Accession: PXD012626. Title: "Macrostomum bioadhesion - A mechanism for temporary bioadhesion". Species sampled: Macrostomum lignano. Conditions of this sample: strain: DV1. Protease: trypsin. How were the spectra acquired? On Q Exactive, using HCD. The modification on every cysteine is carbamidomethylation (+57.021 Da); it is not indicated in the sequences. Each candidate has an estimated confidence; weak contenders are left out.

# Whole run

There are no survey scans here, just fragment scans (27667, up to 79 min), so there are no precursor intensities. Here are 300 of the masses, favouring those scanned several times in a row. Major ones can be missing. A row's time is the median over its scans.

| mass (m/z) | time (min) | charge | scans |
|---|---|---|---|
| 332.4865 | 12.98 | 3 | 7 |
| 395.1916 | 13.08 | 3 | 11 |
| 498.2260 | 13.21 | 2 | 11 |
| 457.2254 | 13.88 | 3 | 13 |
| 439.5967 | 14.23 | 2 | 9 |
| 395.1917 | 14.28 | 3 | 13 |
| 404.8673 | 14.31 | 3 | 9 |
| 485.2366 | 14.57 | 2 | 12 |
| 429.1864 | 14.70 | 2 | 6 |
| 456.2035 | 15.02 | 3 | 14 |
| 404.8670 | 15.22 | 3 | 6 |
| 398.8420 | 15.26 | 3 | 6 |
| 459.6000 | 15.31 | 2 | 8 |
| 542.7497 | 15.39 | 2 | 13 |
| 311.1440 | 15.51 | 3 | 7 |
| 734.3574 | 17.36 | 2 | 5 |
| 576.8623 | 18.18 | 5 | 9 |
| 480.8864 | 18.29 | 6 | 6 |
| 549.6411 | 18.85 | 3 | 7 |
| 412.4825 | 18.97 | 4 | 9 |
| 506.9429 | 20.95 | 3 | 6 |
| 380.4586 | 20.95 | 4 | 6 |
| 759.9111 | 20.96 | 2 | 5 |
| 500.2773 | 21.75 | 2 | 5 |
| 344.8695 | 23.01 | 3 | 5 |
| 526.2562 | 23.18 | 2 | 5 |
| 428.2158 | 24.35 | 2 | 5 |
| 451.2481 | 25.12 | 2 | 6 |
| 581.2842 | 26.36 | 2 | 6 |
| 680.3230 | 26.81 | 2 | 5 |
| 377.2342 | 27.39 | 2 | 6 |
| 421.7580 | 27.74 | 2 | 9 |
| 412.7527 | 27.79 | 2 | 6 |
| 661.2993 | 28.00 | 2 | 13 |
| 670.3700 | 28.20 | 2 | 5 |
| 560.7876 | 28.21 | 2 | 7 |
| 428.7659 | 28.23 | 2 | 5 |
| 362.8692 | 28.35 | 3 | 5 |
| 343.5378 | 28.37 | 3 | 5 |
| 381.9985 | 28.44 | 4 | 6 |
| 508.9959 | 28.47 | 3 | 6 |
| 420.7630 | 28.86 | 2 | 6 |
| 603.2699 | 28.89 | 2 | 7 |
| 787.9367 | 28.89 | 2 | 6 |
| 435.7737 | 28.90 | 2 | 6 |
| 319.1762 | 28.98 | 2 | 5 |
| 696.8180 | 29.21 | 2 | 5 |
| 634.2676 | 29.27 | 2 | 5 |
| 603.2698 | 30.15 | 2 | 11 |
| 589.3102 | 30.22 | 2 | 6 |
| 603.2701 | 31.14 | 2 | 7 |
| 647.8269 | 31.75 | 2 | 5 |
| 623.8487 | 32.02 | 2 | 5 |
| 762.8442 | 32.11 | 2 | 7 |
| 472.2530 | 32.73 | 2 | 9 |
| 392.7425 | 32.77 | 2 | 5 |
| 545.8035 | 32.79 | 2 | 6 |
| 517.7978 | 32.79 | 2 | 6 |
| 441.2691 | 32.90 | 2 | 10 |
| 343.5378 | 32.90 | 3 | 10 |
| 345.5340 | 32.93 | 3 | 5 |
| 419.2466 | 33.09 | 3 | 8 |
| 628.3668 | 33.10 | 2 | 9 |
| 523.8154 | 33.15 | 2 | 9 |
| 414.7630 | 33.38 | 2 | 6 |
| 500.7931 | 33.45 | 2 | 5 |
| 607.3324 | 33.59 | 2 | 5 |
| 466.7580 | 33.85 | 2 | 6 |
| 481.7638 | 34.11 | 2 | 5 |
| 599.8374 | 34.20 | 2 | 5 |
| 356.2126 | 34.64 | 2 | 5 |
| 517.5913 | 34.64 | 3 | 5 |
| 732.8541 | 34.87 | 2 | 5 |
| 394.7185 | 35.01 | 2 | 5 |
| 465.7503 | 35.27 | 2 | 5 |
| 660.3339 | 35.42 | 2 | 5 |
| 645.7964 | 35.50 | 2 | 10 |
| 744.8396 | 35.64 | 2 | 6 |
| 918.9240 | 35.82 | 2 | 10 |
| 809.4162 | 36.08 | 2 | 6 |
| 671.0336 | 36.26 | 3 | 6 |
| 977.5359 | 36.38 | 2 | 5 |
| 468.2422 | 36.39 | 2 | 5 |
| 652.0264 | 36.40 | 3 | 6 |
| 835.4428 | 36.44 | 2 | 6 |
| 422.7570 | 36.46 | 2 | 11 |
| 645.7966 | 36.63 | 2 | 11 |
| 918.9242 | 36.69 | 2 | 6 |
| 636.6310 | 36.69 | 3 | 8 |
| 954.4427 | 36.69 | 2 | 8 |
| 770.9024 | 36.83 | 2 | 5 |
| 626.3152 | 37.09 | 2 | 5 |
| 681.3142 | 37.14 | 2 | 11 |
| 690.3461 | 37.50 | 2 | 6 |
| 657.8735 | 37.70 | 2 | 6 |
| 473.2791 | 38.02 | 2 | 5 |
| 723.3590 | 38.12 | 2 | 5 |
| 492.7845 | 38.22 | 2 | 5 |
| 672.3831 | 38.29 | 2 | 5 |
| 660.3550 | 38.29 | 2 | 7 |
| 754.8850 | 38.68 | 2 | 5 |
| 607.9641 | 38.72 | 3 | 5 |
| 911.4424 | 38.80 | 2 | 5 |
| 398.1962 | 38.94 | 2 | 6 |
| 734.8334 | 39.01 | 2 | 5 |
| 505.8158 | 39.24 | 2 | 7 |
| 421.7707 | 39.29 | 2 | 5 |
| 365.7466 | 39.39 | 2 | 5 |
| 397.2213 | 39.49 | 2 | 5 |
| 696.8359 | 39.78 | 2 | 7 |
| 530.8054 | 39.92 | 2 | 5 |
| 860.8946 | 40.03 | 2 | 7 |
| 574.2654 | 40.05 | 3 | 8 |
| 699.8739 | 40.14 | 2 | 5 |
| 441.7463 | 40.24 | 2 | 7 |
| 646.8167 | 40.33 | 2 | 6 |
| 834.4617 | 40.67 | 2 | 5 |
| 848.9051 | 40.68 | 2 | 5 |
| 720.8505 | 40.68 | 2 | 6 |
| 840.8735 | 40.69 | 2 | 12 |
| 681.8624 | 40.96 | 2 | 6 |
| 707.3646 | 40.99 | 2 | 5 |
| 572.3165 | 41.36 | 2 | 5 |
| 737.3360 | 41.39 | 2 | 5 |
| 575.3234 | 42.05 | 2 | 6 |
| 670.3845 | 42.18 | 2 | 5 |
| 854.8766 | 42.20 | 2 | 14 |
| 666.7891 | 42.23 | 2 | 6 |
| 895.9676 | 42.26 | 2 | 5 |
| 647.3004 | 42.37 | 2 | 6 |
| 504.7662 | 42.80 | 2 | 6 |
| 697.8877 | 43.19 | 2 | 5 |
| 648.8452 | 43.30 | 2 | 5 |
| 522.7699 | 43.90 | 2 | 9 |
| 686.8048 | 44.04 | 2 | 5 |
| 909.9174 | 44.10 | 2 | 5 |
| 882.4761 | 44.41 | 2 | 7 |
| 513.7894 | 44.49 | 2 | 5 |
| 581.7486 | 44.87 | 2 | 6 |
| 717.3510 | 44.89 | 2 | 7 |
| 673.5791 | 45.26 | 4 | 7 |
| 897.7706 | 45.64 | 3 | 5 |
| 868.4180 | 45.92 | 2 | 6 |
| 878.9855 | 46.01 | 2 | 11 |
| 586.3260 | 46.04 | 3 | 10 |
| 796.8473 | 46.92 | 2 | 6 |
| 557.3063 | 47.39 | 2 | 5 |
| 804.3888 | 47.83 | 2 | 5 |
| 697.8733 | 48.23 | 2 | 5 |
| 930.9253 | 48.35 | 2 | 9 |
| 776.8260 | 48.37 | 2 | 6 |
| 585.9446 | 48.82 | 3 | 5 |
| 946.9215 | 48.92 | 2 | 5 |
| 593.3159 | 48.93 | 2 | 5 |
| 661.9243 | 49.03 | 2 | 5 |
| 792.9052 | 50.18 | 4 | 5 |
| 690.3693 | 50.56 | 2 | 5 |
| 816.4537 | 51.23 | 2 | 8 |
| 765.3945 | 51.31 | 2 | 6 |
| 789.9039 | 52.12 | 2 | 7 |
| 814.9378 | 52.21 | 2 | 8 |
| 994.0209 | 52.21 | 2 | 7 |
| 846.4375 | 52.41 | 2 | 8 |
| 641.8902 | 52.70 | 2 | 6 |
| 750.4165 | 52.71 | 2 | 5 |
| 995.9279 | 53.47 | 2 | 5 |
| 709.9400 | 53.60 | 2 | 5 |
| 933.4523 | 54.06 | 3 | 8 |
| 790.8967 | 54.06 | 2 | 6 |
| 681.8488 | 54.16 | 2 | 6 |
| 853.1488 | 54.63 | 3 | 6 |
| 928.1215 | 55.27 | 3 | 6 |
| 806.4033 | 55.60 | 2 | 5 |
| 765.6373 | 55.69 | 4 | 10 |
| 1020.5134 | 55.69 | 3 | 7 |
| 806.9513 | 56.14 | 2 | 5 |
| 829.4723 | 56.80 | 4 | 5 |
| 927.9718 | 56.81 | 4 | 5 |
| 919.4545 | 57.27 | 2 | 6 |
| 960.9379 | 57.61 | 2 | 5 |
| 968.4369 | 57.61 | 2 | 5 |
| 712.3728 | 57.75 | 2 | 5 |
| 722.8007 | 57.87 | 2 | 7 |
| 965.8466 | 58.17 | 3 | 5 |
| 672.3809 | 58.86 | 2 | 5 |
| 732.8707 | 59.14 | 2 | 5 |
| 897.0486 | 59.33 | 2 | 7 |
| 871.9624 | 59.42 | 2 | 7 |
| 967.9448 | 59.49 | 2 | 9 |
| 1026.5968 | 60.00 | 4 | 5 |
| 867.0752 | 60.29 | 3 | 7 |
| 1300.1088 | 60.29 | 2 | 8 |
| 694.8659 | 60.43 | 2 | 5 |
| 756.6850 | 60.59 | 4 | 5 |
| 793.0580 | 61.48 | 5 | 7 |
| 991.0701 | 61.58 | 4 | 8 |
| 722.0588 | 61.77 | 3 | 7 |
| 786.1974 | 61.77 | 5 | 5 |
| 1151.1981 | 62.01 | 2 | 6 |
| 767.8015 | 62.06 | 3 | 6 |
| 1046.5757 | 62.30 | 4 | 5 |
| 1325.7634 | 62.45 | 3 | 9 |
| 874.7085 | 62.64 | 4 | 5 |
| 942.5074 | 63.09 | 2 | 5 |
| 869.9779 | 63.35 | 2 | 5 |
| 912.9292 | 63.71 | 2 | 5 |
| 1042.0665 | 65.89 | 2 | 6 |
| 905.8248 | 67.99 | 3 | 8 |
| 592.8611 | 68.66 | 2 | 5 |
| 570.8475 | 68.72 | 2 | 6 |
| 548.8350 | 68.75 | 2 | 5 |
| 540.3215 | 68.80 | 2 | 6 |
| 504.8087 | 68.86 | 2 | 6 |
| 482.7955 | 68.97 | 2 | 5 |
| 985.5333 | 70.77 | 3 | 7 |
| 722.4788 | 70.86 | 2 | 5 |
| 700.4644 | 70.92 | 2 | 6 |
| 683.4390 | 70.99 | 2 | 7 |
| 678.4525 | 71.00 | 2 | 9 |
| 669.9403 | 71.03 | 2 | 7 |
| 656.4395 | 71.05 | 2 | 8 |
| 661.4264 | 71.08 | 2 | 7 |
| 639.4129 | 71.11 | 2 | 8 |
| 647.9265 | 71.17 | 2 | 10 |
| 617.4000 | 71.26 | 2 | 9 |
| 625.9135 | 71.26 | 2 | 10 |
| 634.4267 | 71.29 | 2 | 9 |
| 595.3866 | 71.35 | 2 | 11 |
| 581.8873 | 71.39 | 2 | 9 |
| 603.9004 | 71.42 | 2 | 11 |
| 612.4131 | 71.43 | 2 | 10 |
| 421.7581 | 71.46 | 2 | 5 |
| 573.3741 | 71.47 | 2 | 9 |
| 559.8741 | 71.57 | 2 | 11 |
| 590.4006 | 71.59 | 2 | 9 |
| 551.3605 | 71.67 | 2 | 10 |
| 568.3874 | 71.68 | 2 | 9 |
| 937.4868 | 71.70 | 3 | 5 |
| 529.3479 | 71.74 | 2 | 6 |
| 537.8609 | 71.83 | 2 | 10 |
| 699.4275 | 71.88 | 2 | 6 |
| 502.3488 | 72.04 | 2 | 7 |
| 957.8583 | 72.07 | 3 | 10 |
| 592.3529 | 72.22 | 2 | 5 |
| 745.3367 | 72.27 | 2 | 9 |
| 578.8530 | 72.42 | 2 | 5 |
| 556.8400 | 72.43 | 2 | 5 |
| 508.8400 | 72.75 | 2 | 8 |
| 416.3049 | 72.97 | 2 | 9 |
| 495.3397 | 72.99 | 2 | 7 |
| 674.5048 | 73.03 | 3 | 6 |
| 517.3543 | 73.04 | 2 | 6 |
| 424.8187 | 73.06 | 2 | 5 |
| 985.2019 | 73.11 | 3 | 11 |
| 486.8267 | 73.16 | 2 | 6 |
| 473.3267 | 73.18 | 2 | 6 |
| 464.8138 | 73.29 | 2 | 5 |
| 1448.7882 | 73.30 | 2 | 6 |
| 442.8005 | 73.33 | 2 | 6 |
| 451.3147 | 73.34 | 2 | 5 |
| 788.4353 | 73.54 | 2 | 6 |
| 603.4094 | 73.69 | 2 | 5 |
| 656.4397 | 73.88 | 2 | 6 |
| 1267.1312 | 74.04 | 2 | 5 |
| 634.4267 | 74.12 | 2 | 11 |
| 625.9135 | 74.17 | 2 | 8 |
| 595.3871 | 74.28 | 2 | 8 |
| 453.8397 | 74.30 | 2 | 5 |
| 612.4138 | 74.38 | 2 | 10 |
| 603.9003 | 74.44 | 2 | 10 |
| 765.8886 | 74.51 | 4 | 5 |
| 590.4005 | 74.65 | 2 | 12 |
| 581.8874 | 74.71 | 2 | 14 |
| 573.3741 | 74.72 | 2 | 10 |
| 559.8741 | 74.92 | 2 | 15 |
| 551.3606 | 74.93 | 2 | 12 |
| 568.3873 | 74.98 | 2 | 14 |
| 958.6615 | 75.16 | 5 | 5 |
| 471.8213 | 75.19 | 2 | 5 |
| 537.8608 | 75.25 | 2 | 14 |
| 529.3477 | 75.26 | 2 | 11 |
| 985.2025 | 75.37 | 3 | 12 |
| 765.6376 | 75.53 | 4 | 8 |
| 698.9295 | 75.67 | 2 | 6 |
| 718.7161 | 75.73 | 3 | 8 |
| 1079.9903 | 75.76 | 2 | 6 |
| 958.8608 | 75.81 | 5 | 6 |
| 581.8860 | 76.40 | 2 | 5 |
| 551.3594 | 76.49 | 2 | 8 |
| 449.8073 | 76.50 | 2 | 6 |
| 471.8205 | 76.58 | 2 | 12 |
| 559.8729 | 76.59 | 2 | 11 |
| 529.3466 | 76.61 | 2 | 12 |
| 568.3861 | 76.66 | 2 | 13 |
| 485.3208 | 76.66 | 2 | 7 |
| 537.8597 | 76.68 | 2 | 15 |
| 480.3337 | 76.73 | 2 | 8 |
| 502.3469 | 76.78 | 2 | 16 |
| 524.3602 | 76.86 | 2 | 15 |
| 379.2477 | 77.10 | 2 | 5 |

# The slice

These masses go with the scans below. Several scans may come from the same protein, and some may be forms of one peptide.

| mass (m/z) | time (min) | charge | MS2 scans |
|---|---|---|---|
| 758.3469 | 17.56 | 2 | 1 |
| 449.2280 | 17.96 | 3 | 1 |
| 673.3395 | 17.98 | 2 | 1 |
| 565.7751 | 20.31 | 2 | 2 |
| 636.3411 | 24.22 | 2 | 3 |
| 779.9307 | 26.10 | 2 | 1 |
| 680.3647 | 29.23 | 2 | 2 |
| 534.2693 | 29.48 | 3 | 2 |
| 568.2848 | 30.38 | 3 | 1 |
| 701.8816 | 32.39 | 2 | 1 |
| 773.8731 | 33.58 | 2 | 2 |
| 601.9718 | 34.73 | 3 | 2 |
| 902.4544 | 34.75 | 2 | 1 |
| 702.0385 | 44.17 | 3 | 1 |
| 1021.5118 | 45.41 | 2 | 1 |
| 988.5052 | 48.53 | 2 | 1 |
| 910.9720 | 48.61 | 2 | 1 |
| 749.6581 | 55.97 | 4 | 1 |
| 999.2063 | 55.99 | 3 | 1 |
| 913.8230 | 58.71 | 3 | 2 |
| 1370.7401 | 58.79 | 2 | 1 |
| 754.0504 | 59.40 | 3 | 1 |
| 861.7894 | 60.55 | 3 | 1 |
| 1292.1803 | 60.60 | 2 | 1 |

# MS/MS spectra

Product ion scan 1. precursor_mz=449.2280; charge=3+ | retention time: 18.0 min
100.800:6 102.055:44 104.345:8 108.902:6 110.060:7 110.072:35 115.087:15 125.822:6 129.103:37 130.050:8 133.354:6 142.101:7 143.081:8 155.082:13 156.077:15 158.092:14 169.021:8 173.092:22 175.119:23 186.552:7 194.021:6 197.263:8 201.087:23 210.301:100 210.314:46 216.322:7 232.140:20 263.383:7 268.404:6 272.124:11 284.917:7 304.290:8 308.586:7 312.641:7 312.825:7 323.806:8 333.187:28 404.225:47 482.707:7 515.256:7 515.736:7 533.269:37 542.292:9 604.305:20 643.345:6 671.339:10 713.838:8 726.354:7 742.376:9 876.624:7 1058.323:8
Ion assignments: y1 at 175.119, y2 at 232.140, y3 at 333.187, y4 at 404.225, y5 at 533.269, y6 at 604.305, b6 at 542.292, b7 at 671.339, b8 at 742.376, y1-NH3 at 158.092, y5-H2O at 515.256, a7 at 643.345, int(AAE) at 272.124, immonium E at 102.055
Ranked matches:
1. AKAAEAEAAEATGR [almost certain, 98%]
From: Uncharacterized protein (BOX15_Mlig010720g2, A0A267EM05)

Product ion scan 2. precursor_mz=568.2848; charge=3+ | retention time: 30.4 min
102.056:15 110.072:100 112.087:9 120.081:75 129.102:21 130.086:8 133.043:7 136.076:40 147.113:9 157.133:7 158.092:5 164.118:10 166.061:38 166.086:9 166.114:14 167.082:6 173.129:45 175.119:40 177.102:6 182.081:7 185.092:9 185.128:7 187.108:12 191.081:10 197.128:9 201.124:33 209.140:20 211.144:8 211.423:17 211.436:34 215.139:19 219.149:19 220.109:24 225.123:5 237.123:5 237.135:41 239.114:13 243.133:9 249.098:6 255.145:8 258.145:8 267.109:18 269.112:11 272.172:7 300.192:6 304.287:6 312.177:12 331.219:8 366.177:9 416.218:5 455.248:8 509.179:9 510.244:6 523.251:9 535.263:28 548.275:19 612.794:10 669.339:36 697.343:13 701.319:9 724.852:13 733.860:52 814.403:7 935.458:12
Ion assignments: y1 at 175.119, y2 at 331.219, y2 2+ at 166.114, y6 2+ at 416.218, y8 2+ at 548.275, y9 2+ at 612.794, y10 2+ at 669.339, y11 2+ at 733.860, y12 3+ at 535.263, b2 at 237.135, b3 at 366.177, y1-NH3 at 158.092, y5-NH3 at 701.319, y6-NH3 at 814.403, y11-H2O 2+ at 724.852, a2 at 209.140, immonium E at 102.056, immonium H at 110.072, immonium R-NH3 at 112.087, immonium Y at 136.076
Ranked matches:
1. VHELETYLEEERR [almost certain, 99%]
From: Uncharacterized protein (BOX15_Mlig010720g2, A0A267EM05)

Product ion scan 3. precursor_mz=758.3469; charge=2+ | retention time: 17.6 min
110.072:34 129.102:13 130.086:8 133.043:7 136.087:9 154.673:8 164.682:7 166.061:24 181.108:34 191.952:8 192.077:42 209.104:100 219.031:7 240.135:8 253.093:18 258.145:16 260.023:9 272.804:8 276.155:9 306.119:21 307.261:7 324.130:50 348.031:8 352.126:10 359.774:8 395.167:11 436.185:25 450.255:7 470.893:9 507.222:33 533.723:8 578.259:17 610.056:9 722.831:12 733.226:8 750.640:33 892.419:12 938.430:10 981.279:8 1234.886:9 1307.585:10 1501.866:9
Ion assignments: y2 at 276.155, y3 at 436.185, y4 at 507.222, y5 at 578.259, y8 at 892.419, y12 at 1307.585, y13 2+ at 722.831, b2 at 209.104, b3 at 324.130, b4 at 395.167, b9 at 938.430, y1-H2O at 129.102, y1-NH3 at 130.086, y2-H2O at 258.145, b3-H2O at 306.119, a2 at 181.108, int(HD) at 253.093, immonium H at 110.072, immonium C(cam) at 133.043
Ranked matches:
1. AHDATQSNLAACEK [almost certain, 99%]
From: Uncharacterized protein (BOX15_Mlig010720g2, A0A267EM05)

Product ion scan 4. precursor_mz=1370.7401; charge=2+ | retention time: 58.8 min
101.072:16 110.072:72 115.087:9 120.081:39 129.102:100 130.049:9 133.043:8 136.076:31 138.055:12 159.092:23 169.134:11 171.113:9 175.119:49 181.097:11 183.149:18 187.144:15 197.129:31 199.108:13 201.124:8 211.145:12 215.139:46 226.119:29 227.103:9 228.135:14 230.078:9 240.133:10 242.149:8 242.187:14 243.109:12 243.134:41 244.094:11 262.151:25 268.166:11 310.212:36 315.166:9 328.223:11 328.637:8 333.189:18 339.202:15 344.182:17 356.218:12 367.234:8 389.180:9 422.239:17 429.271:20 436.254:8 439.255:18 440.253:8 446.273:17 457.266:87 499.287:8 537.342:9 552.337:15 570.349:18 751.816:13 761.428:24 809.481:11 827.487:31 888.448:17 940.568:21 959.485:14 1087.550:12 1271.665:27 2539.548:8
Ion assignments: y1 at 175.119, y2 at 262.151, y3 at 333.189, y4 at 446.273, y8 at 888.448, y9 at 959.485, y10 at 1087.550, y12 at 1271.665, b2 at 215.139, b3 at 328.223, b4 at 457.266, b5 at 570.349, b7 at 827.487, b8 at 940.568, b2-H2O at 197.129, b3-H2O at 310.212, b4-H2O at 439.255, b5-H2O at 552.337, b7-H2O at 809.481, a2 at 187.144, a4 at 429.271, int(LQ) at 242.149, int(IK) at 242.187, int(NQ) at 243.109, int(LE) at 243.134, int(TLE) at 344.182, int(LEI) at 356.218, int(KELQ) at 499.287, immonium Q at 101.072
Ranked matches:
1. LTLEIKELQGDIDALQAANQELASR with an M+1 precursor [highly likely, 90%]
From: Uncharacterized protein (BOX15_Mlig010720g2, A0A267EM05)

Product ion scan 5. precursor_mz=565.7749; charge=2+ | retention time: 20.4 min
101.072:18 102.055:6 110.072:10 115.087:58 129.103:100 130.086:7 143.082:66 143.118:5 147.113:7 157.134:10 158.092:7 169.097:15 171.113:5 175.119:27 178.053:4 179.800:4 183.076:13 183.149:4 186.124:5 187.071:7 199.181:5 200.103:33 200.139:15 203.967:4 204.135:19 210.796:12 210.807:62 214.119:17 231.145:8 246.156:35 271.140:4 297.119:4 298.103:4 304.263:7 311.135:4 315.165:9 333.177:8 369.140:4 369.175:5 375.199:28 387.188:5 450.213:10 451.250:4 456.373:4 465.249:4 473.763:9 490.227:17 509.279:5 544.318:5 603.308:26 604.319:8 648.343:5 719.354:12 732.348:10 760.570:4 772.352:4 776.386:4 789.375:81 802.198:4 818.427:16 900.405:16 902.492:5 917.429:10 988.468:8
Ion assignments: y1 at 175.119, y2 at 246.156, y3 at 375.199, y4 at 490.227, y5 at 603.308, y6 at 732.348, y7 at 789.375, y8 at 917.429, y9 at 988.468, b2 at 143.082, b3 at 214.119, y1-NH3 at 158.092, y7-NH3 at 772.352, y8-NH3 at 900.405, y8-H2O 2+ at 450.213, a2 at 115.087, a3 at 186.124, int(GE) at 187.071, int(AQ) at 200.103, int(AAQ) at 271.140, immonium Q at 101.072, immonium E at 102.055
Ranked matches:
1. AAAQGELDEAR [almost certain, 99%]
From: Uncharacterized protein (BOX15_Mlig010720g2, A0A267EM05)

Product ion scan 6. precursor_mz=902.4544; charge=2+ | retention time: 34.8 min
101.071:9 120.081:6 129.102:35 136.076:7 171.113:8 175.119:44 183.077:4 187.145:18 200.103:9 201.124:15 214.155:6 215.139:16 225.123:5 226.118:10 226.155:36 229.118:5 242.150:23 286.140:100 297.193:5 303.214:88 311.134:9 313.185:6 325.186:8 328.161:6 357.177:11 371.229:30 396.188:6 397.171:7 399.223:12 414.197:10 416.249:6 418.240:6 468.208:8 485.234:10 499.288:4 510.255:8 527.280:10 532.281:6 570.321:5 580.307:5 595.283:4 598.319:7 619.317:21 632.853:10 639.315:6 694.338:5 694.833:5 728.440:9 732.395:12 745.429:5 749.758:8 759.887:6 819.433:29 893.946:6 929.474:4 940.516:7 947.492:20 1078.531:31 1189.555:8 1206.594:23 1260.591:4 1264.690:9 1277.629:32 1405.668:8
Ion assignments: y1 at 175.119, y2 at 303.214, y3 at 418.240, y4 at 532.281, y5 at 619.317, y6 at 732.395, y7 at 819.433, y8 at 947.492, y9 at 1078.531, y10 at 1206.594, y11 at 1277.629, y11 2+ at 639.315, y12 at 1405.668, y13 2+ at 759.887, b2 at 171.113, b3 at 286.140, b4 at 399.223, b5 at 527.280, b6 at 598.319, y8-H2O at 929.474, y10-NH3 at 1189.555, y10-NH3 2+ at 595.283, y11-NH3 at 1260.591, y12-H2O 2+ at 694.338, y12-NH3 2+ at 694.833, b5-NH3 at 510.255, b6-H2O at 580.307, a4 at 371.229, a5 at 499.288, a6 at 570.321, p-NH3 2+ at 893.946, int(QA) at 200.103, int(SL) at 201.124, int(LQ-CO) at 214.155, int(DL) at 229.118, int(LQ) at 242.150, int(LQA) at 313.185, int(QAQ) at 328.161, int(DLQ) at 357.177, int(GDLQ) at 414.197, immonium Q at 101.071
Ranked matches:
1. LGDLQAQMQSLSNDKR [almost certain, 99%]
From: Uncharacterized protein (BOX15_Mlig010720g2, A0A267EM05)

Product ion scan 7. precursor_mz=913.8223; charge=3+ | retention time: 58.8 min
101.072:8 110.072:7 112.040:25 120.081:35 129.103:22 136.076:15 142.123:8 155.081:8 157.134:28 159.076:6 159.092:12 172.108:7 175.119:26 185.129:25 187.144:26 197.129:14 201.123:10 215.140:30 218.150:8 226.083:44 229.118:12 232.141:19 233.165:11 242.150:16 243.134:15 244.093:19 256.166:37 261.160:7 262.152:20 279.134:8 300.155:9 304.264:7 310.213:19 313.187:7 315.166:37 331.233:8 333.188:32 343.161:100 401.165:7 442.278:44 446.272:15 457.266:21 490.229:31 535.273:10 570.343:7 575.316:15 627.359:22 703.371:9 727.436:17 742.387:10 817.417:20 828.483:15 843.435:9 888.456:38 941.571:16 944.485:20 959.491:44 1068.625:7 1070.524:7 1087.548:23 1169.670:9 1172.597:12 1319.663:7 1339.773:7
Ion assignments: y1 at 175.119, y2 at 262.152, y3 at 333.188, y4 at 446.272, y5 at 575.316, y6 at 703.371, y7 at 817.417, y8 at 888.456, y9 at 959.491, y10 at 1087.548, b2 at 215.140, b4 at 457.266, b5 at 570.343, b9 at 1068.625, y10-NH3 at 1070.524, y10-H2O 2+ at 535.273, b2-H2O at 197.129, b3-H2O at 310.213, a2 at 187.144, int(IDA) at 300.155, int(ALQ) at 313.187, int(GDID) at 401.165, immonium Q at 101.072
Ranked matches:
1. LTLEIKELQGDIDALQAANQELASR [almost certain, 99%]
From: Uncharacterized protein (BOX15_Mlig010720g2, A0A267EM05)

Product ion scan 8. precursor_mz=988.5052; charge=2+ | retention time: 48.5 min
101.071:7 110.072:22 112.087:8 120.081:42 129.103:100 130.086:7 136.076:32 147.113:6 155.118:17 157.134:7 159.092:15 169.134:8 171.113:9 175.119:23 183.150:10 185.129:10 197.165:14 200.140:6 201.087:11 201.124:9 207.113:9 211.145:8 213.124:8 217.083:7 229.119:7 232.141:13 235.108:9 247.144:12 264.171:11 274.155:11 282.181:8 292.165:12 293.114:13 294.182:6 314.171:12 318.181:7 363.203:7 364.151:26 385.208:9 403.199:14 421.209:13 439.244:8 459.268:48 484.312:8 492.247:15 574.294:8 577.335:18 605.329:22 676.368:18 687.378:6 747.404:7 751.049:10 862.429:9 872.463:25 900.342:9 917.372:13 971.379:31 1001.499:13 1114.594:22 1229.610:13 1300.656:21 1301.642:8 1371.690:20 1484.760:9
Ion assignments: y1 at 175.119, y2 at 232.141, y4 at 459.268, y5 at 574.294, y6 at 687.378, y8 at 872.463, y9 at 1001.499, y10 at 1114.594, y11 at 1229.610, y12 at 1300.656, y13 at 1371.690, y14 at 1484.760, b2 at 292.165, b3 at 421.209, b4 at 492.247, b5 at 605.329, b6 at 676.368, b7 at 747.404, b8 at 862.429, b2-H2O at 274.155, b3-H2O at 403.199, a2 at 264.171, a5 at 577.335, int(AL-CO) at 157.134, int(LG) at 171.113, int(AL) at 185.129, int(EA) at 201.087, int(DL-CO) at 201.124, int(DL) at 229.119, int(YE) at 293.114, int(EAL) at 314.171, int(YEA) at 364.151, int(EALA) at 385.208, immonium Q at 101.071, immonium R-NH3 at 112.087, immonium Y at 136.076
Ranked matches:
1. KYEALAADLEGQIDNLGR [almost certain, 99%]
From: Uncharacterized protein (BOX15_Mlig010720g2, A0A267EM05)

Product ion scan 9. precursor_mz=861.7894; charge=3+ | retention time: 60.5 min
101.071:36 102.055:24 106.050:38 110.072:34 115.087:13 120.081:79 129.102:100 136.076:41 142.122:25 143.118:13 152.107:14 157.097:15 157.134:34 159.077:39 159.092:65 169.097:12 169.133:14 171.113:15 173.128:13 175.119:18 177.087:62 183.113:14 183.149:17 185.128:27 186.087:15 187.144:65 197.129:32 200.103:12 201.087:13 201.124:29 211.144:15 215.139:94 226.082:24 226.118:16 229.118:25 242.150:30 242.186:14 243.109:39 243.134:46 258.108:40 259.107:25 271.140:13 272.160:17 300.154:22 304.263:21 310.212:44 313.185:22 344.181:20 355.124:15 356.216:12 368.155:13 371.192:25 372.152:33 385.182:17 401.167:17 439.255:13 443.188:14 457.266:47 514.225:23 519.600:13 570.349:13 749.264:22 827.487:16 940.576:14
Against scan 7, this peptide measures about 156.10 Da lighter. The peaks in common include that scan's b2, b4 and b5. Shifted by that mass: that scan's y2 to 106.050 (y1 here), y3 to 177.087 (y2 here).
Ion assignments: y1 at 106.050, y2 at 177.087, b2 at 215.139, b4 at 457.266, b5 at 570.349, b7 at 827.487, b8 at 940.576, y2-H2O at 159.077, y3-H2O at 272.160, b2-H2O at 197.129, b3-H2O at 310.212, b4-H2O at 439.255, a2 at 187.144, int(QAA) at 271.140, int(IDA) at 300.154, int(ALQ) at 313.185, int(TLE) at 344.181, int(LEI) at 356.216, int(ELQ) at 371.192, int(NQE) at 372.152, int(QAAN) at 385.182, int(GDID) at 401.167, int(ANQE) at 443.188, immonium Q at 101.071, immonium E at 102.055
Ranked matches:
1. LTLEIKELQGDIDALQAANQELAS [highly likely, 90%]
From: Uncharacterized protein (BOX15_Mlig010720g2, A0A267EM05)

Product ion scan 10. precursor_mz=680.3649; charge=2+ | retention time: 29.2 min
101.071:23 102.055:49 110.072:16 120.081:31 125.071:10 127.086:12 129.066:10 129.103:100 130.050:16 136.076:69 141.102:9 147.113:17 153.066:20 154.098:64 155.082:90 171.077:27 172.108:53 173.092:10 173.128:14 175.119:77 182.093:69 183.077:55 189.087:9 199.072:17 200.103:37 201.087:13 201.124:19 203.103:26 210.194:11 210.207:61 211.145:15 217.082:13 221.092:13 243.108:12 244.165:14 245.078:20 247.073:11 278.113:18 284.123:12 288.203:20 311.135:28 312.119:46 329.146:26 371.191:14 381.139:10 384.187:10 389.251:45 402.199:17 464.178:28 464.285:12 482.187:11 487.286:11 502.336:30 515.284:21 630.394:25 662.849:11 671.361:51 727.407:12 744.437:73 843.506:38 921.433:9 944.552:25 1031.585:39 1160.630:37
Ion assignments: y1 at 175.119, y2 at 288.203, y3 at 389.251, y4 at 502.336, y5 at 630.394, y6 at 744.437, y7 at 843.506, y8 at 944.552, y9 at 1031.585, y10 at 1160.630, b2 at 200.103, b3 at 329.146, y6-NH3 at 727.407, b2-H2O at 182.093, b2-NH3 at 183.077, b3-H2O at 311.135, b3-NH3 at 312.119, a1 at 101.071, a2 at 172.108, p-H2O 2+ at 671.361, int(ST-H2O) at 171.077, int(AE-CO) at 173.092, int(TV-CO) at 173.128, int(ST) at 189.087, int(ES-H2O) at 199.072, int(AE) at 201.087, int(TV) at 201.124, int(ES) at 217.082, int(NQ) at 243.108, int(STVN) at 402.199, immonium E at 102.055
Ranked matches:
1. QAESTVNQLTIR [almost certain, 99%]
From: Uncharacterized protein (BOX15_Mlig010720g2, A0A267EM05)

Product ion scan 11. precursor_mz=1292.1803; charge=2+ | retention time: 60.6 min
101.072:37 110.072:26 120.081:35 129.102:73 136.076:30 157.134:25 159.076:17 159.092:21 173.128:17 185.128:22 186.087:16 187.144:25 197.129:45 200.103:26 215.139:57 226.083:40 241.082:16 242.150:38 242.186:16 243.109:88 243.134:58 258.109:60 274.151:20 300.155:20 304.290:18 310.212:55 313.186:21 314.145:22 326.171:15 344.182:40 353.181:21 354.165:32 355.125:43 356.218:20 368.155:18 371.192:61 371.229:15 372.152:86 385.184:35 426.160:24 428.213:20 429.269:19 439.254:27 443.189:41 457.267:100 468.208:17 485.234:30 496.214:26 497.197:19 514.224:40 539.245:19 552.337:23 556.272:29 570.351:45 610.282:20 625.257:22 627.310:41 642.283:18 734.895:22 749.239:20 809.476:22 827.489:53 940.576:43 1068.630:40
The same neutral mass as scan 9, in a different charge state and at about the same time. Recurring here: that scan's b2, b4, b5, b7 and b8.
Ion assignments: b2 at 215.139, b4 at 457.267, b5 at 570.351, b7 at 827.489, b8 at 940.576, b9 at 1068.630, b13 2+ at 734.895, y2-H2O at 159.076, b2-H2O at 197.129, b3-H2O at 310.212, b4-H2O at 439.254, b5-H2O at 552.337, b7-H2O at 809.476, a2 at 187.144, a4 at 429.269, int(IDA) at 300.155, int(ALQ) at 313.186, int(ANQ) at 314.145, int(TLE-H2O) at 326.171, int(TLE) at 344.182, int(ELQ-H2O) at 353.181, int(LEI) at 356.218, int(ELQ) at 371.192, int(EIK) at 371.229, int(NQE) at 372.152, int(QAAN) at 385.184, int(ELQG) at 428.213, int(ANQE) at 443.189, int(NQEL) at 485.234, immonium Q at 101.072
Ranked matches:
1. LTLEIKELQGDIDALQAANQELAS [highly likely, 90%]
From: Uncharacterized protein (BOX15_Mlig010720g2, A0A267EM05)

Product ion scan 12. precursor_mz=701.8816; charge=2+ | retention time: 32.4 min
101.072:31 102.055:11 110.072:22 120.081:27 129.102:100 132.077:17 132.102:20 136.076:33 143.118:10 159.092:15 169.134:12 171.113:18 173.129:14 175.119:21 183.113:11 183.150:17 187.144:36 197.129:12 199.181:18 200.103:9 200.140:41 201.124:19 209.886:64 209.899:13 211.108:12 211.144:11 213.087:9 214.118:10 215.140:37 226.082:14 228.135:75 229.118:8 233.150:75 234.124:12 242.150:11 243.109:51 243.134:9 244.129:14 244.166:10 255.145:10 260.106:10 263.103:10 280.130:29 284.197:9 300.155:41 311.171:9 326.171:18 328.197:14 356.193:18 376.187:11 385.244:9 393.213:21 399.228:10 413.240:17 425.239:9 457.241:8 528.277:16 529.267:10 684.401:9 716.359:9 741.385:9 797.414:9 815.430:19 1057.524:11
Ion assignments: y1 at 132.102, y2 at 233.150, b2 at 200.140, b3 at 328.197, b5 at 528.277, b7 at 716.359, b8 at 815.430, b10 at 1057.524, b10 2+ at 529.267, y2-H2O at 215.140, b2-NH3 at 183.113, b3-NH3 at 311.171, b8-H2O at 797.414, int(NQL) at 356.193, int(KQAE) at 457.241, immonium Q at 101.072, immonium E at 102.055
Ranked matches:
1. AKQAESTVNQLTI [almost certain, 99%]
From: Uncharacterized protein (BOX15_Mlig010720g2, A0A267EM05)

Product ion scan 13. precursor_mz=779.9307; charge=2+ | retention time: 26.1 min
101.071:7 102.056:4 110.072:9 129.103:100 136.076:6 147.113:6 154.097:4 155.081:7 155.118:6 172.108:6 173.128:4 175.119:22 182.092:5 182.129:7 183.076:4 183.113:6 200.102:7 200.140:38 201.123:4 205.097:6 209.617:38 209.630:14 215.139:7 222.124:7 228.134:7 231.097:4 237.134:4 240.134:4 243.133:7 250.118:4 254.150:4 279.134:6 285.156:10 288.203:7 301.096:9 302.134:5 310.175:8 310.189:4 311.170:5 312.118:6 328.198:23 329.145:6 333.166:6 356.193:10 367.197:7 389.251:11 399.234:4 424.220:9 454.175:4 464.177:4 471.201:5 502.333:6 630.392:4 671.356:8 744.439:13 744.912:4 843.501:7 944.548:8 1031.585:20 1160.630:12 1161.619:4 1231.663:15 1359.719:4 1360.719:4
Compared with scan 12, the neutral mass is about 156.10 Da heavier. Shared peaks include that scan's b2 and b3. Moved by the same mass: that scan's y1 to 288.203 (y2 here), y2 to 389.251 (y3 here).
Ion assignments: y1 at 175.119, y2 at 288.203, y3 at 389.251, y4 at 502.333, y5 at 630.392, y6 at 744.439, y7 at 843.501, y8 at 944.548, y9 at 1031.585, y10 at 1160.630, y11 at 1231.663, y12 at 1359.719, b2 at 200.140, b3 at 328.198, b4 at 399.234, y12-H2O 2+ at 671.356, b2-H2O at 182.129, b2-NH3 at 183.113, b3-H2O at 310.189, b3-NH3 at 311.170, int(QAE) at 329.145, int(NQL) at 356.193, immonium Q at 101.071, immonium E at 102.056, y12 13C at 1360.719
Ranked matches:
1. AKQAESTVNQLTIR [almost certain, 99%]
From: Uncharacterized protein (BOX15_Mlig010720g2, A0A267EM05)

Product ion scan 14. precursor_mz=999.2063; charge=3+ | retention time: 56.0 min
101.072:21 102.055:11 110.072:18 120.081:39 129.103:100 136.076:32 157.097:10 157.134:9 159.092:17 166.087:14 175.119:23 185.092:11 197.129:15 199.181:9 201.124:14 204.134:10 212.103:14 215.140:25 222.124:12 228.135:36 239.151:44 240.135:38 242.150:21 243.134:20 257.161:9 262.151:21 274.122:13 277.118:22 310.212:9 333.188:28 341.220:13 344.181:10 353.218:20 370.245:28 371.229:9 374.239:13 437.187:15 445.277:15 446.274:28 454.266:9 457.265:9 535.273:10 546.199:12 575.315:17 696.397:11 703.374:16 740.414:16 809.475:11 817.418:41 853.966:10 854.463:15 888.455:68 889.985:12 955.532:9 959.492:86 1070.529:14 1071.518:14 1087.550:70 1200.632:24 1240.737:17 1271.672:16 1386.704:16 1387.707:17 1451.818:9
Compared with scan 7, the neutral mass is about 256.15 Da heavier. Shared peaks include scan 7's y3, y4, y5, y6, y7, y8, y9 and y10.
Ion assignments: y1 at 175.119, y2 at 262.151, y3 at 333.188, y4 at 446.274, y5 at 575.315, y6 at 703.374, y7 at 817.418, y8 at 888.455, y9 at 959.492, y10 at 1087.550, y11 at 1200.632, y12 at 1271.672, y13 at 1386.704, b2 at 257.161, b3 at 370.245, y10-NH3 at 1070.529, y10-H2O 2+ at 535.273, b2-H2O at 239.151, b2-NH3 at 240.135, b2-H2O 2+ at 120.081, b3-NH3 at 353.218, b4-NH3 at 454.266, b6-NH3 at 696.397, b7-NH3 at 809.475, b13-NH3 2+ at 740.414, b15-H2O 2+ at 853.966, b15-NH3 2+ at 854.463, b16-NH3 2+ at 889.985, a1 at 101.072, int(LT-H2O) at 197.129, int(LT) at 215.140, int(LQ) at 242.150, int(LE) at 243.134, int(TLE) at 344.181, int(EIK) at 371.229, int(LTLE) at 457.265, immonium E at 102.055, y13 13C at 1387.707
Ranked matches:
1. QKLTLEIKELQGDIDALQAANQELASR [almost certain, 99%]
From: Uncharacterized protein (BOX15_Mlig010720g2, A0A267EM05)

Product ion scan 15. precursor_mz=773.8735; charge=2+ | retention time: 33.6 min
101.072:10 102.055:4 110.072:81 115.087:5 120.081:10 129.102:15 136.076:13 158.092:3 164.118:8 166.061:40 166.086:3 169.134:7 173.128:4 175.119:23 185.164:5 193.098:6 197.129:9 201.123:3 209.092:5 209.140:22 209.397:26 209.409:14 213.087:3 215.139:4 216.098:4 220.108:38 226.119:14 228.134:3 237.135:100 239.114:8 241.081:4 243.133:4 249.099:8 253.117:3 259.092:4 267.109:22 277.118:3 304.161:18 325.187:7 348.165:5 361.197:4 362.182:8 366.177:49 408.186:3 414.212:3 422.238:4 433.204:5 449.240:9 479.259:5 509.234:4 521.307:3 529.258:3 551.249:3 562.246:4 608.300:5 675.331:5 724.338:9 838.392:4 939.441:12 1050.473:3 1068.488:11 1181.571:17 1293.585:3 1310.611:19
Against scan 2, the neutral mass is about 156.10 Da lighter. The peaks in common include scan 2's b2, b3 and y1.
Ion assignments: y1 at 175.119, y2 at 304.161, y3 at 433.204, y4 at 562.246, y5 at 675.331, y6 at 838.392, y7 at 939.441, y8 at 1068.488, y9 at 1181.571, y10 at 1310.611, y11 2+ at 724.338, b2 at 237.135, b3 at 366.177, b4 at 479.259, b5 at 608.300, y1-NH3 at 158.092, y8-H2O at 1050.473, y10-NH3 at 1293.585, b3-H2O at 348.165, a2 at 209.140, int(EL-CO) at 215.139, int(HE-CO) at 239.114, int(EE-H2O) at 241.081, int(EL) at 243.133, int(HE-H2O) at 249.099, int(EE) at 259.092, int(HE) at 267.109, int(HELE) at 509.234, immonium E at 102.055, immonium H at 110.072, immonium Y at 136.076
Ranked matches:
1. VHELETYLEEER [almost certain, 99%]
From: Uncharacterized protein (BOX15_Mlig010720g2, A0A267EM05)

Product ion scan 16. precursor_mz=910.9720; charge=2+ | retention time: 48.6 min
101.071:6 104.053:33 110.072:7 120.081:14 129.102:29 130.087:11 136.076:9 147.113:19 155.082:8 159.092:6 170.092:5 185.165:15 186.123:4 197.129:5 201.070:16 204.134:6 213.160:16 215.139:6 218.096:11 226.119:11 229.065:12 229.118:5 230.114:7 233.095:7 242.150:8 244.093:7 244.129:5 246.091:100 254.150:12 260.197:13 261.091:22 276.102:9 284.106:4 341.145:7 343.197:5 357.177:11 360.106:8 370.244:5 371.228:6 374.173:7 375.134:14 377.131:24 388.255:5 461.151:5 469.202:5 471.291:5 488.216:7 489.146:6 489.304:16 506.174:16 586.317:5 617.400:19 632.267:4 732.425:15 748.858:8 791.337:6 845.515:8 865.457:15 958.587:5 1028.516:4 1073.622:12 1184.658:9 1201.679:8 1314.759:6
Ion assignments: y1 at 147.113, y2 at 260.197, y3 at 388.255, y4 at 489.304, y5 at 617.400, y6 at 732.425, y7 at 845.515, y8 at 958.587, y9 at 1073.622, y10 at 1201.679, y11 at 1314.759, b2 at 246.091, b3 at 377.131, b4 at 506.174, y1-H2O at 129.102, y1-NH3 at 130.087, y3-H2O at 370.244, y3-NH3 at 371.228, y4-H2O at 471.291, y10-NH3 at 1184.658, b2-NH3 at 229.065, b3-NH3 at 360.106, b4-NH3 at 489.146, a2 at 218.096, int(DL) at 229.118, int(TQ) at 230.114, int(ME-CO) at 233.095, int(LQ) at 242.150, int(QD) at 244.093, int(DK) at 244.129, int(ME) at 261.091, int(TQL) at 343.197, int(LQD) at 357.177, int(MEL) at 374.173, int(NME) at 375.134, int(NMEL) at 488.216, immonium Q at 101.071, immonium M at 104.053
Ranked matches:
1. MNMELQDLLDKTQLK with an M+1 precursor [almost certain, 99%]
From: Uncharacterized protein (BOX15_Mlig010720g2, A0A267EM05)

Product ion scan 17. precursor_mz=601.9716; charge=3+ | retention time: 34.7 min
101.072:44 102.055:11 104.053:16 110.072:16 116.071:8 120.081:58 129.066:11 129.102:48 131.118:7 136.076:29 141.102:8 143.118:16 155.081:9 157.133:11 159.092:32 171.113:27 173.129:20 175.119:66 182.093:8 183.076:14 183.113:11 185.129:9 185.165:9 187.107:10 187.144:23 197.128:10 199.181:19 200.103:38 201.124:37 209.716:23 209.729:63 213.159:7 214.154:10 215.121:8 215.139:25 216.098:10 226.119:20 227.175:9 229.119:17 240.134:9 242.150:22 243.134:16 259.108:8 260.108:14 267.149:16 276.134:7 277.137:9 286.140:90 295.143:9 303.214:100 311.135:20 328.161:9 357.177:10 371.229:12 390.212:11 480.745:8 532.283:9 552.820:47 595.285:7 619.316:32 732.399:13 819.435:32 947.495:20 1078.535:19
The same neutral mass as scan 6, in a different charge state and at about the same time. Recurring here: scan 6's y1, y2, y4, y5, y6, y7, y8 and y9.
Ion assignments: y1 at 175.119, y2 at 303.214, y4 at 532.283, y5 at 619.316, y6 at 732.399, y7 at 819.435, y8 at 947.495, y9 at 1078.535, b2 at 171.113, b3 at 286.140, y10-NH3 2+ at 595.285, a2 at 143.118, int(QAQ) at 328.161, int(DLQ) at 357.177, immonium Q at 101.072, immonium M at 104.053
Ranked matches:
1. LGDLQAQMQSLSNDKR [almost certain, 99%]
From: Uncharacterized protein (BOX15_Mlig010720g2, A0A267EM05)

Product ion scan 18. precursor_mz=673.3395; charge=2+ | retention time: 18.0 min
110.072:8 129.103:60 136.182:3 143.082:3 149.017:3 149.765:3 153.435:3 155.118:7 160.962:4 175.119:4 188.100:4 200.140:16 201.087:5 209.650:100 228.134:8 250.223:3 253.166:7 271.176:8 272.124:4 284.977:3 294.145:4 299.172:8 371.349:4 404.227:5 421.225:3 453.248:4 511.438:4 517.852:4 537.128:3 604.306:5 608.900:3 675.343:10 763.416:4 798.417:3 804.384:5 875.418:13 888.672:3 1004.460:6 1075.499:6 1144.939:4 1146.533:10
The same neutral mass as scan 1, at another charge and at about the same time. Shared peaks include that scan's y1, y4 and y6.
Ion assignments: y1 at 175.119, y4 at 404.227, y6 at 604.306, y7 at 675.343, y8 at 804.384, y9 at 875.418, y10 at 1004.460, y11 at 1075.499, y12 at 1146.533, b2 at 200.140, b3 at 271.176, b3-H2O at 253.166, b5-H2O at 453.248, int(AAE) at 272.124
Ranked matches:
1. AKAAEAEAAEATGR [almost certain, 99%]
From: Uncharacterized protein (BOX15_Mlig010720g2, A0A267EM05)

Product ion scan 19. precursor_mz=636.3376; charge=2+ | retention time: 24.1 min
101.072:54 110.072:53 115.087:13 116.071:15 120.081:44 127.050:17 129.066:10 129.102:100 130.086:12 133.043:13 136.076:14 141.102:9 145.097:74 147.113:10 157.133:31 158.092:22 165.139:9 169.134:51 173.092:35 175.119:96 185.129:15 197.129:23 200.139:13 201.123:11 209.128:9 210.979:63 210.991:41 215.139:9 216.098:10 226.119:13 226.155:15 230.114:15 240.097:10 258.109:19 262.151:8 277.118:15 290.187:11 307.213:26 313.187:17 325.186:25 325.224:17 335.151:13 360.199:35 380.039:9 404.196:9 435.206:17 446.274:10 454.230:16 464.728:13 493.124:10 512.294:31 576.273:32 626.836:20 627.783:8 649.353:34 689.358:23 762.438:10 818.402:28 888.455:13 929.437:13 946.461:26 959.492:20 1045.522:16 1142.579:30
Against scan 7, this peptide measures about 1467.78 Da lighter. Recurring here: that scan's y1, y2, y4, y8 and y9.
Ion assignments: y1 at 175.119, y2 at 262.151, y4 at 446.274, y8 at 888.455, y9 at 959.492, b2 at 185.129, b3 at 313.187, y1-NH3 at 158.092, a2 at 157.133, immonium Q at 101.072
Ranked matches:
1. ALQAANQELASR [almost certain, 98%]
From: Uncharacterized protein (BOX15_Mlig010720g2, A0A267EM05)

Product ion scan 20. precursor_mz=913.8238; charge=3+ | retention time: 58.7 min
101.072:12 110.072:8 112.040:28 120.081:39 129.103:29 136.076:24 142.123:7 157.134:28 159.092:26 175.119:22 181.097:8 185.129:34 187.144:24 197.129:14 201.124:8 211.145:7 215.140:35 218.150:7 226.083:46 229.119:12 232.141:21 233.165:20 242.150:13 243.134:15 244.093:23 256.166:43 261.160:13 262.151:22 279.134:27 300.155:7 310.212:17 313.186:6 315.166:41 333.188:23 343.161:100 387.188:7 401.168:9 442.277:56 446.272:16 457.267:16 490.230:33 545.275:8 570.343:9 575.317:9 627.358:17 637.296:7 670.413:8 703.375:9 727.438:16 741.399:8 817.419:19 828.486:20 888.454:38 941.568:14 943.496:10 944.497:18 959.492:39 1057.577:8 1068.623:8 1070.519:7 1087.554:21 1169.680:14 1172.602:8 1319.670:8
Same precursor as scan 7 and at about the same time. The peaks in common include scan 7's y3, y4, y5, y6, y7, y8, y9 and y10.
Ion assignments: y1 at 175.119, y2 at 262.151, y3 at 333.188, y4 at 446.272, y5 at 575.317, y6 at 703.375, y7 at 817.419, y8 at 888.454, y9 at 959.492, y10 at 1087.554, b2 at 215.140, b4 at 457.267, b9 at 1068.623, y10-NH3 at 1070.519, b2-H2O at 197.129, b3-H2O at 310.212, a2 at 187.144, int(IDA) at 300.155, int(ALQ) at 313.186, int(GDID) at 401.168, immonium Q at 101.072
Ranked matches:
1. LTLEIKELQGDIDALQAANQELASR [almost certain, 99%]
From: Uncharacterized protein (BOX15_Mlig010720g2, A0A267EM05)

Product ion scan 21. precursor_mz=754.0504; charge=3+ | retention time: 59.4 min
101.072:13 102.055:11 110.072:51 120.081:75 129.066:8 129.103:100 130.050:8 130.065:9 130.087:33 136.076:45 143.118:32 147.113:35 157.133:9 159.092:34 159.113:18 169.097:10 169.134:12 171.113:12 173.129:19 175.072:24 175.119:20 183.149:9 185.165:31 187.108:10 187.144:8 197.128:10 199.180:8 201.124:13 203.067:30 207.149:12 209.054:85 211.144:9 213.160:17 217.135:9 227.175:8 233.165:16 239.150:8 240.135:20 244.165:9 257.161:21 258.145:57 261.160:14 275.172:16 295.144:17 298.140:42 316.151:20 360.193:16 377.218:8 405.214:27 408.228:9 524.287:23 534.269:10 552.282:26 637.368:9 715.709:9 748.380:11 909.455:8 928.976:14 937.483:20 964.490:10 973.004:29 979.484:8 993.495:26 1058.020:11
Ion assignments: y1 at 147.113, y2 at 275.172, y16 2+ at 937.483, y17 2+ at 973.004, y19 3+ at 715.709, b2 at 203.067, b3 at 316.151, b17 2+ at 928.976, b18 2+ at 993.495, y1-H2O at 129.103, y1-NH3 at 130.087, y2-H2O at 257.161, y2-NH3 at 258.145, y17-NH3 2+ at 964.490, b3-H2O at 298.140, a2 at 175.072, p-NH3 3+ at 748.380, immonium Q at 101.072, immonium E at 102.055
Ranked matches:
1. DSLASSLRDAEEALRELEQK [highly likely, 90%]
From: Uncharacterized protein (BOX15_Mlig010720g2, A0A267EM05)

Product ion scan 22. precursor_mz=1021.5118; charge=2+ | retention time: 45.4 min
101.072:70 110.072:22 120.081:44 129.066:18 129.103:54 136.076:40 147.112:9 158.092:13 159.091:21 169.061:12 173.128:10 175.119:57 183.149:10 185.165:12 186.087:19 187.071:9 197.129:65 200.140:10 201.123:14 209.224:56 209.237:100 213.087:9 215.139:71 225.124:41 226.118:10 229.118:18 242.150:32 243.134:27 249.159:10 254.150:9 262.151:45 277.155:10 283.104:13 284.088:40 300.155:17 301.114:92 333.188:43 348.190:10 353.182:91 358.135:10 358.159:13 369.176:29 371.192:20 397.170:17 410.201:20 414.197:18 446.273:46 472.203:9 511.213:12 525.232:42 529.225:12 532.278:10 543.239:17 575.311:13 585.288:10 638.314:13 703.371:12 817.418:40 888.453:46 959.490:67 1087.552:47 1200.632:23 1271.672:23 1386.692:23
Against scan 7, the neutral mass is about 697.44 Da lighter. Shared peaks include scan 7's y3, y4, y5, y6, y7, y8, y9 and y10. Shifted by that mass: scan 7's b9 to 371.192 (b3 here).
Ion assignments: y1 at 175.119, y2 at 262.151, y3 at 333.188, y4 at 446.273, y5 at 575.311, y6 at 703.371, y7 at 817.418, y8 at 888.453, y9 at 959.490, y10 at 1087.552, y11 at 1200.632, y12 at 1271.672, y13 at 1386.692, b2 at 243.134, b3 at 371.192, b5 at 543.239, y1-NH3 at 158.092, b2-H2O at 225.124, b3-H2O at 353.182, b4-H2O at 410.201, b5-H2O at 525.232, b6-H2O at 638.314, a2 at 215.139, int(QG) at 186.087, int(DA) at 187.071, int(DI-CO) at 201.123, int(DI) at 229.118, int(LQ) at 242.150, int(IDA) at 300.155, int(QGD) at 301.114, int(LQGD) at 414.197, immonium Q at 101.072
Ranked matches:
1. ELQGDIDALQAANQELASR [almost certain, 99%]
From: Uncharacterized protein (BOX15_Mlig010720g2, A0A267EM05)

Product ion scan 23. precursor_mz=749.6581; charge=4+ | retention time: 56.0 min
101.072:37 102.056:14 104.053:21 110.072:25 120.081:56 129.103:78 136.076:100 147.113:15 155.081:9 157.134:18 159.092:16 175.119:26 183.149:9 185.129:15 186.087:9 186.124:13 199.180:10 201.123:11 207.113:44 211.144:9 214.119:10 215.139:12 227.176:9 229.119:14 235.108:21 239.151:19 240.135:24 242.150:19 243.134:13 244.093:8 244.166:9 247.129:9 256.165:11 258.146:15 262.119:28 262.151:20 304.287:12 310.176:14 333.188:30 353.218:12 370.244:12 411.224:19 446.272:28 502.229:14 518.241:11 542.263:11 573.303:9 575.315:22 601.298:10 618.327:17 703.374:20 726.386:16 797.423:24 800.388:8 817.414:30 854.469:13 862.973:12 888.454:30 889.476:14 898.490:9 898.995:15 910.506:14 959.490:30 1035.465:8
Same neutral mass as scan 14, in a different charge state and at about the same time. Shared peaks include scan 14's y2, y3, y4, y5, y6, y7, y8 and y9.
Ion assignments: y1 at 175.119, y2 at 262.151, y3 at 333.188, y4 at 446.272, y5 at 575.315, y6 at 703.374, y7 at 817.414, y8 at 888.454, y9 at 959.490, b3 at 370.244, b15 2+ at 862.973, b16 2+ at 898.490, y7-NH3 at 800.388, b2-H2O at 239.151, b2-NH3 at 240.135, b3-NH3 at 353.218, b15-NH3 2+ at 854.469, a1 at 101.072, immonium E at 102.056, b16 2+ 13C at 898.995
Ranked matches:
1. QKLTLEIKELQGDIDALQAANQELASR [highly likely, 90%]
From: Uncharacterized protein (BOX15_Mlig010720g2, A0A267EM05)

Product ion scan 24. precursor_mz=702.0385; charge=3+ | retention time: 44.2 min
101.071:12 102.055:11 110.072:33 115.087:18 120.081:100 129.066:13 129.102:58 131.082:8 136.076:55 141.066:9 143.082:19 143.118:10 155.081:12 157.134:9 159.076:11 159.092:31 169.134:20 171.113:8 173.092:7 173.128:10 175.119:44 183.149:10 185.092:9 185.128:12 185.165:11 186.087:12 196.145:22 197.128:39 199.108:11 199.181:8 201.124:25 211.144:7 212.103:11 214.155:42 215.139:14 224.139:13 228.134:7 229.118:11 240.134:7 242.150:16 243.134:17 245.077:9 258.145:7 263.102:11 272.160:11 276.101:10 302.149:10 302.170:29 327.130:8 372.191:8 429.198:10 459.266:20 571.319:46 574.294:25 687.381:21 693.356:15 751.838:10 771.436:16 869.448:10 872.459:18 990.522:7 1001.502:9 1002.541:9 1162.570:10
Against scan 8, the neutral mass is about 128.10 Da heavier. The peaks in common include scan 8's y1, y4, y5, y6, y8 and y9. Moved by the same mass: that scan's b8 to 990.522 (b9 here).
Ion assignments: y1 at 175.119, y4 at 459.266, y5 at 574.294, y6 at 687.381, y8 at 872.459, y9 at 1001.502, b2 2+ at 129.102, b9 at 990.522, int(ADLE) at 429.198, immonium Q at 101.071, immonium E at 102.055, immonium Y at 136.076
Ranked matches:
1. KKYEALAADLEGQIDNLGR [highly likely, 90%]
From: Uncharacterized protein (BOX15_Mlig010720g2, A0A267EM05)

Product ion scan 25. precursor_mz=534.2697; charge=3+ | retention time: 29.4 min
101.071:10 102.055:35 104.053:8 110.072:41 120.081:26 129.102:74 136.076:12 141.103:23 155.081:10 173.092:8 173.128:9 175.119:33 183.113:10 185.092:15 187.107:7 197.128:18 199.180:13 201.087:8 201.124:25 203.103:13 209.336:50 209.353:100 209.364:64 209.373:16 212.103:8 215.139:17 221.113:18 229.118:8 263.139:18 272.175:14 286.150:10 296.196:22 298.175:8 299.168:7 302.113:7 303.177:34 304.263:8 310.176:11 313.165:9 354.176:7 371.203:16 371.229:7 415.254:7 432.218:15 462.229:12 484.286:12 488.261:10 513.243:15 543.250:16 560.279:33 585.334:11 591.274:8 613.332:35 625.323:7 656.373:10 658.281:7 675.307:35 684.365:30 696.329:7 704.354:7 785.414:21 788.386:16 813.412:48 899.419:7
Ion assignments: y1 at 175.119, y2 at 303.177, y3 at 432.218, y4 at 560.279, y5 at 675.307, y6 at 788.386, b3 at 371.203, b4 at 484.286, b5 at 613.332, b6 at 684.365, b7 at 813.412, y2-NH3 at 286.150, y4-NH3 at 543.250, y5-NH3 at 658.281, y7-H2O at 899.419, b2-NH3 2+ at 120.081, b3-NH3 at 354.176, a5 at 585.334, a6 at 656.373, a7 at 785.414, immonium Q at 101.071, immonium E at 102.055
Ranked matches:
1. VRDLEAELDQEQR [almost certain, 99%]
From: Uncharacterized protein (BOX15_Mlig010720g2, A0A267EM05)

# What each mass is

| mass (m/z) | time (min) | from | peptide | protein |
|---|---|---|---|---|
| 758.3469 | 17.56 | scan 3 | AHDATQSNLAACEK | Uncharacterized protein (A0A267EM05) |
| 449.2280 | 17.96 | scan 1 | AKAAEAEAAEATGR | Uncharacterized protein (A0A267EM05) |
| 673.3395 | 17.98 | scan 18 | AKAAEAEAAEATGR | Uncharacterized protein (A0A267EM05) |
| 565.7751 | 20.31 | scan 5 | AAAQGELDEAR | Uncharacterized protein (A0A267EM05) |
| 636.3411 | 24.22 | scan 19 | ALQAANQELASR | Uncharacterized protein (A0A267EM05) |
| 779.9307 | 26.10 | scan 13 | AKQAESTVNQLTIR | Uncharacterized protein (A0A267EM05) |
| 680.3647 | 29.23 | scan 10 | QAESTVNQLTIR | Uncharacterized protein (A0A267EM05) |
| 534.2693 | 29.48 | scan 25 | VRDLEAELDQEQR | Uncharacterized protein (A0A267EM05) |
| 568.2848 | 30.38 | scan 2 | VHELETYLEEERR | Uncharacterized protein (A0A267EM05) |
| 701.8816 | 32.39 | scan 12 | AKQAESTVNQLTI | Uncharacterized protein (A0A267EM05) |
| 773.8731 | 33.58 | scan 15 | VHELETYLEEER | Uncharacterized protein (A0A267EM05) |
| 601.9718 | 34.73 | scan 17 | LGDLQAQMQSLSNDKR | Uncharacterized protein (A0A267EM05) |
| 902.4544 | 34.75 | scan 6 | LGDLQAQMQSLSNDKR | Uncharacterized protein (A0A267EM05) |
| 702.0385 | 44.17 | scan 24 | KKYEALAADLEGQIDNLGR | Uncharacterized protein (A0A267EM05) |
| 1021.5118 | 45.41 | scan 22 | ELQGDIDALQAANQELASR | Uncharacterized protein (A0A267EM05) |
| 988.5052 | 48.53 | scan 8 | KYEALAADLEGQIDNLGR | Uncharacterized protein (A0A267EM05) |
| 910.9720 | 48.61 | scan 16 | MNMELQDLLDKTQLK with an M+1 precursor | Uncharacterized protein (A0A267EM05) |
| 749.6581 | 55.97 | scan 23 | QKLTLEIKELQGDIDALQAANQELASR | Uncharacterized protein (A0A267EM05) |
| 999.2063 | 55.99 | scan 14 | QKLTLEIKELQGDIDALQAANQELASR | Uncharacterized protein (A0A267EM05) |
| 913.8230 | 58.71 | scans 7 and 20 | LTLEIKELQGDIDALQAANQELASR | Uncharacterized protein (A0A267EM05) |
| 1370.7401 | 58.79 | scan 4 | LTLEIKELQGDIDALQAANQELASR with an M+1 precursor | Uncharacterized protein (A0A267EM05) |
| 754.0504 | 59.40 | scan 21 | DSLASSLRDAEEALRELEQK | Uncharacterized protein (A0A267EM05) |
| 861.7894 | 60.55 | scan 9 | LTLEIKELQGDIDALQAANQELAS | Uncharacterized protein (A0A267EM05) |
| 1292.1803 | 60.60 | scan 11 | LTLEIKELQGDIDALQAANQELAS | Uncharacterized protein (A0A267EM05) |

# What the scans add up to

- Scans 1, 2, 3, 4, 5, 6, 7, 8, 9, 10, 11, 12, 13, 14, 15, 16, 17, 18, 19, 20, 21, 22, 23, 24 and 25: 19 peptides of Uncharacterized protein (BOX15_Mlig010720g2, A0A267EM05). These scans cover residues 362-402, 481-500, 560-578, 594-620, 623-633, 643-672, 763-775 and 804-818 of its 894 residues.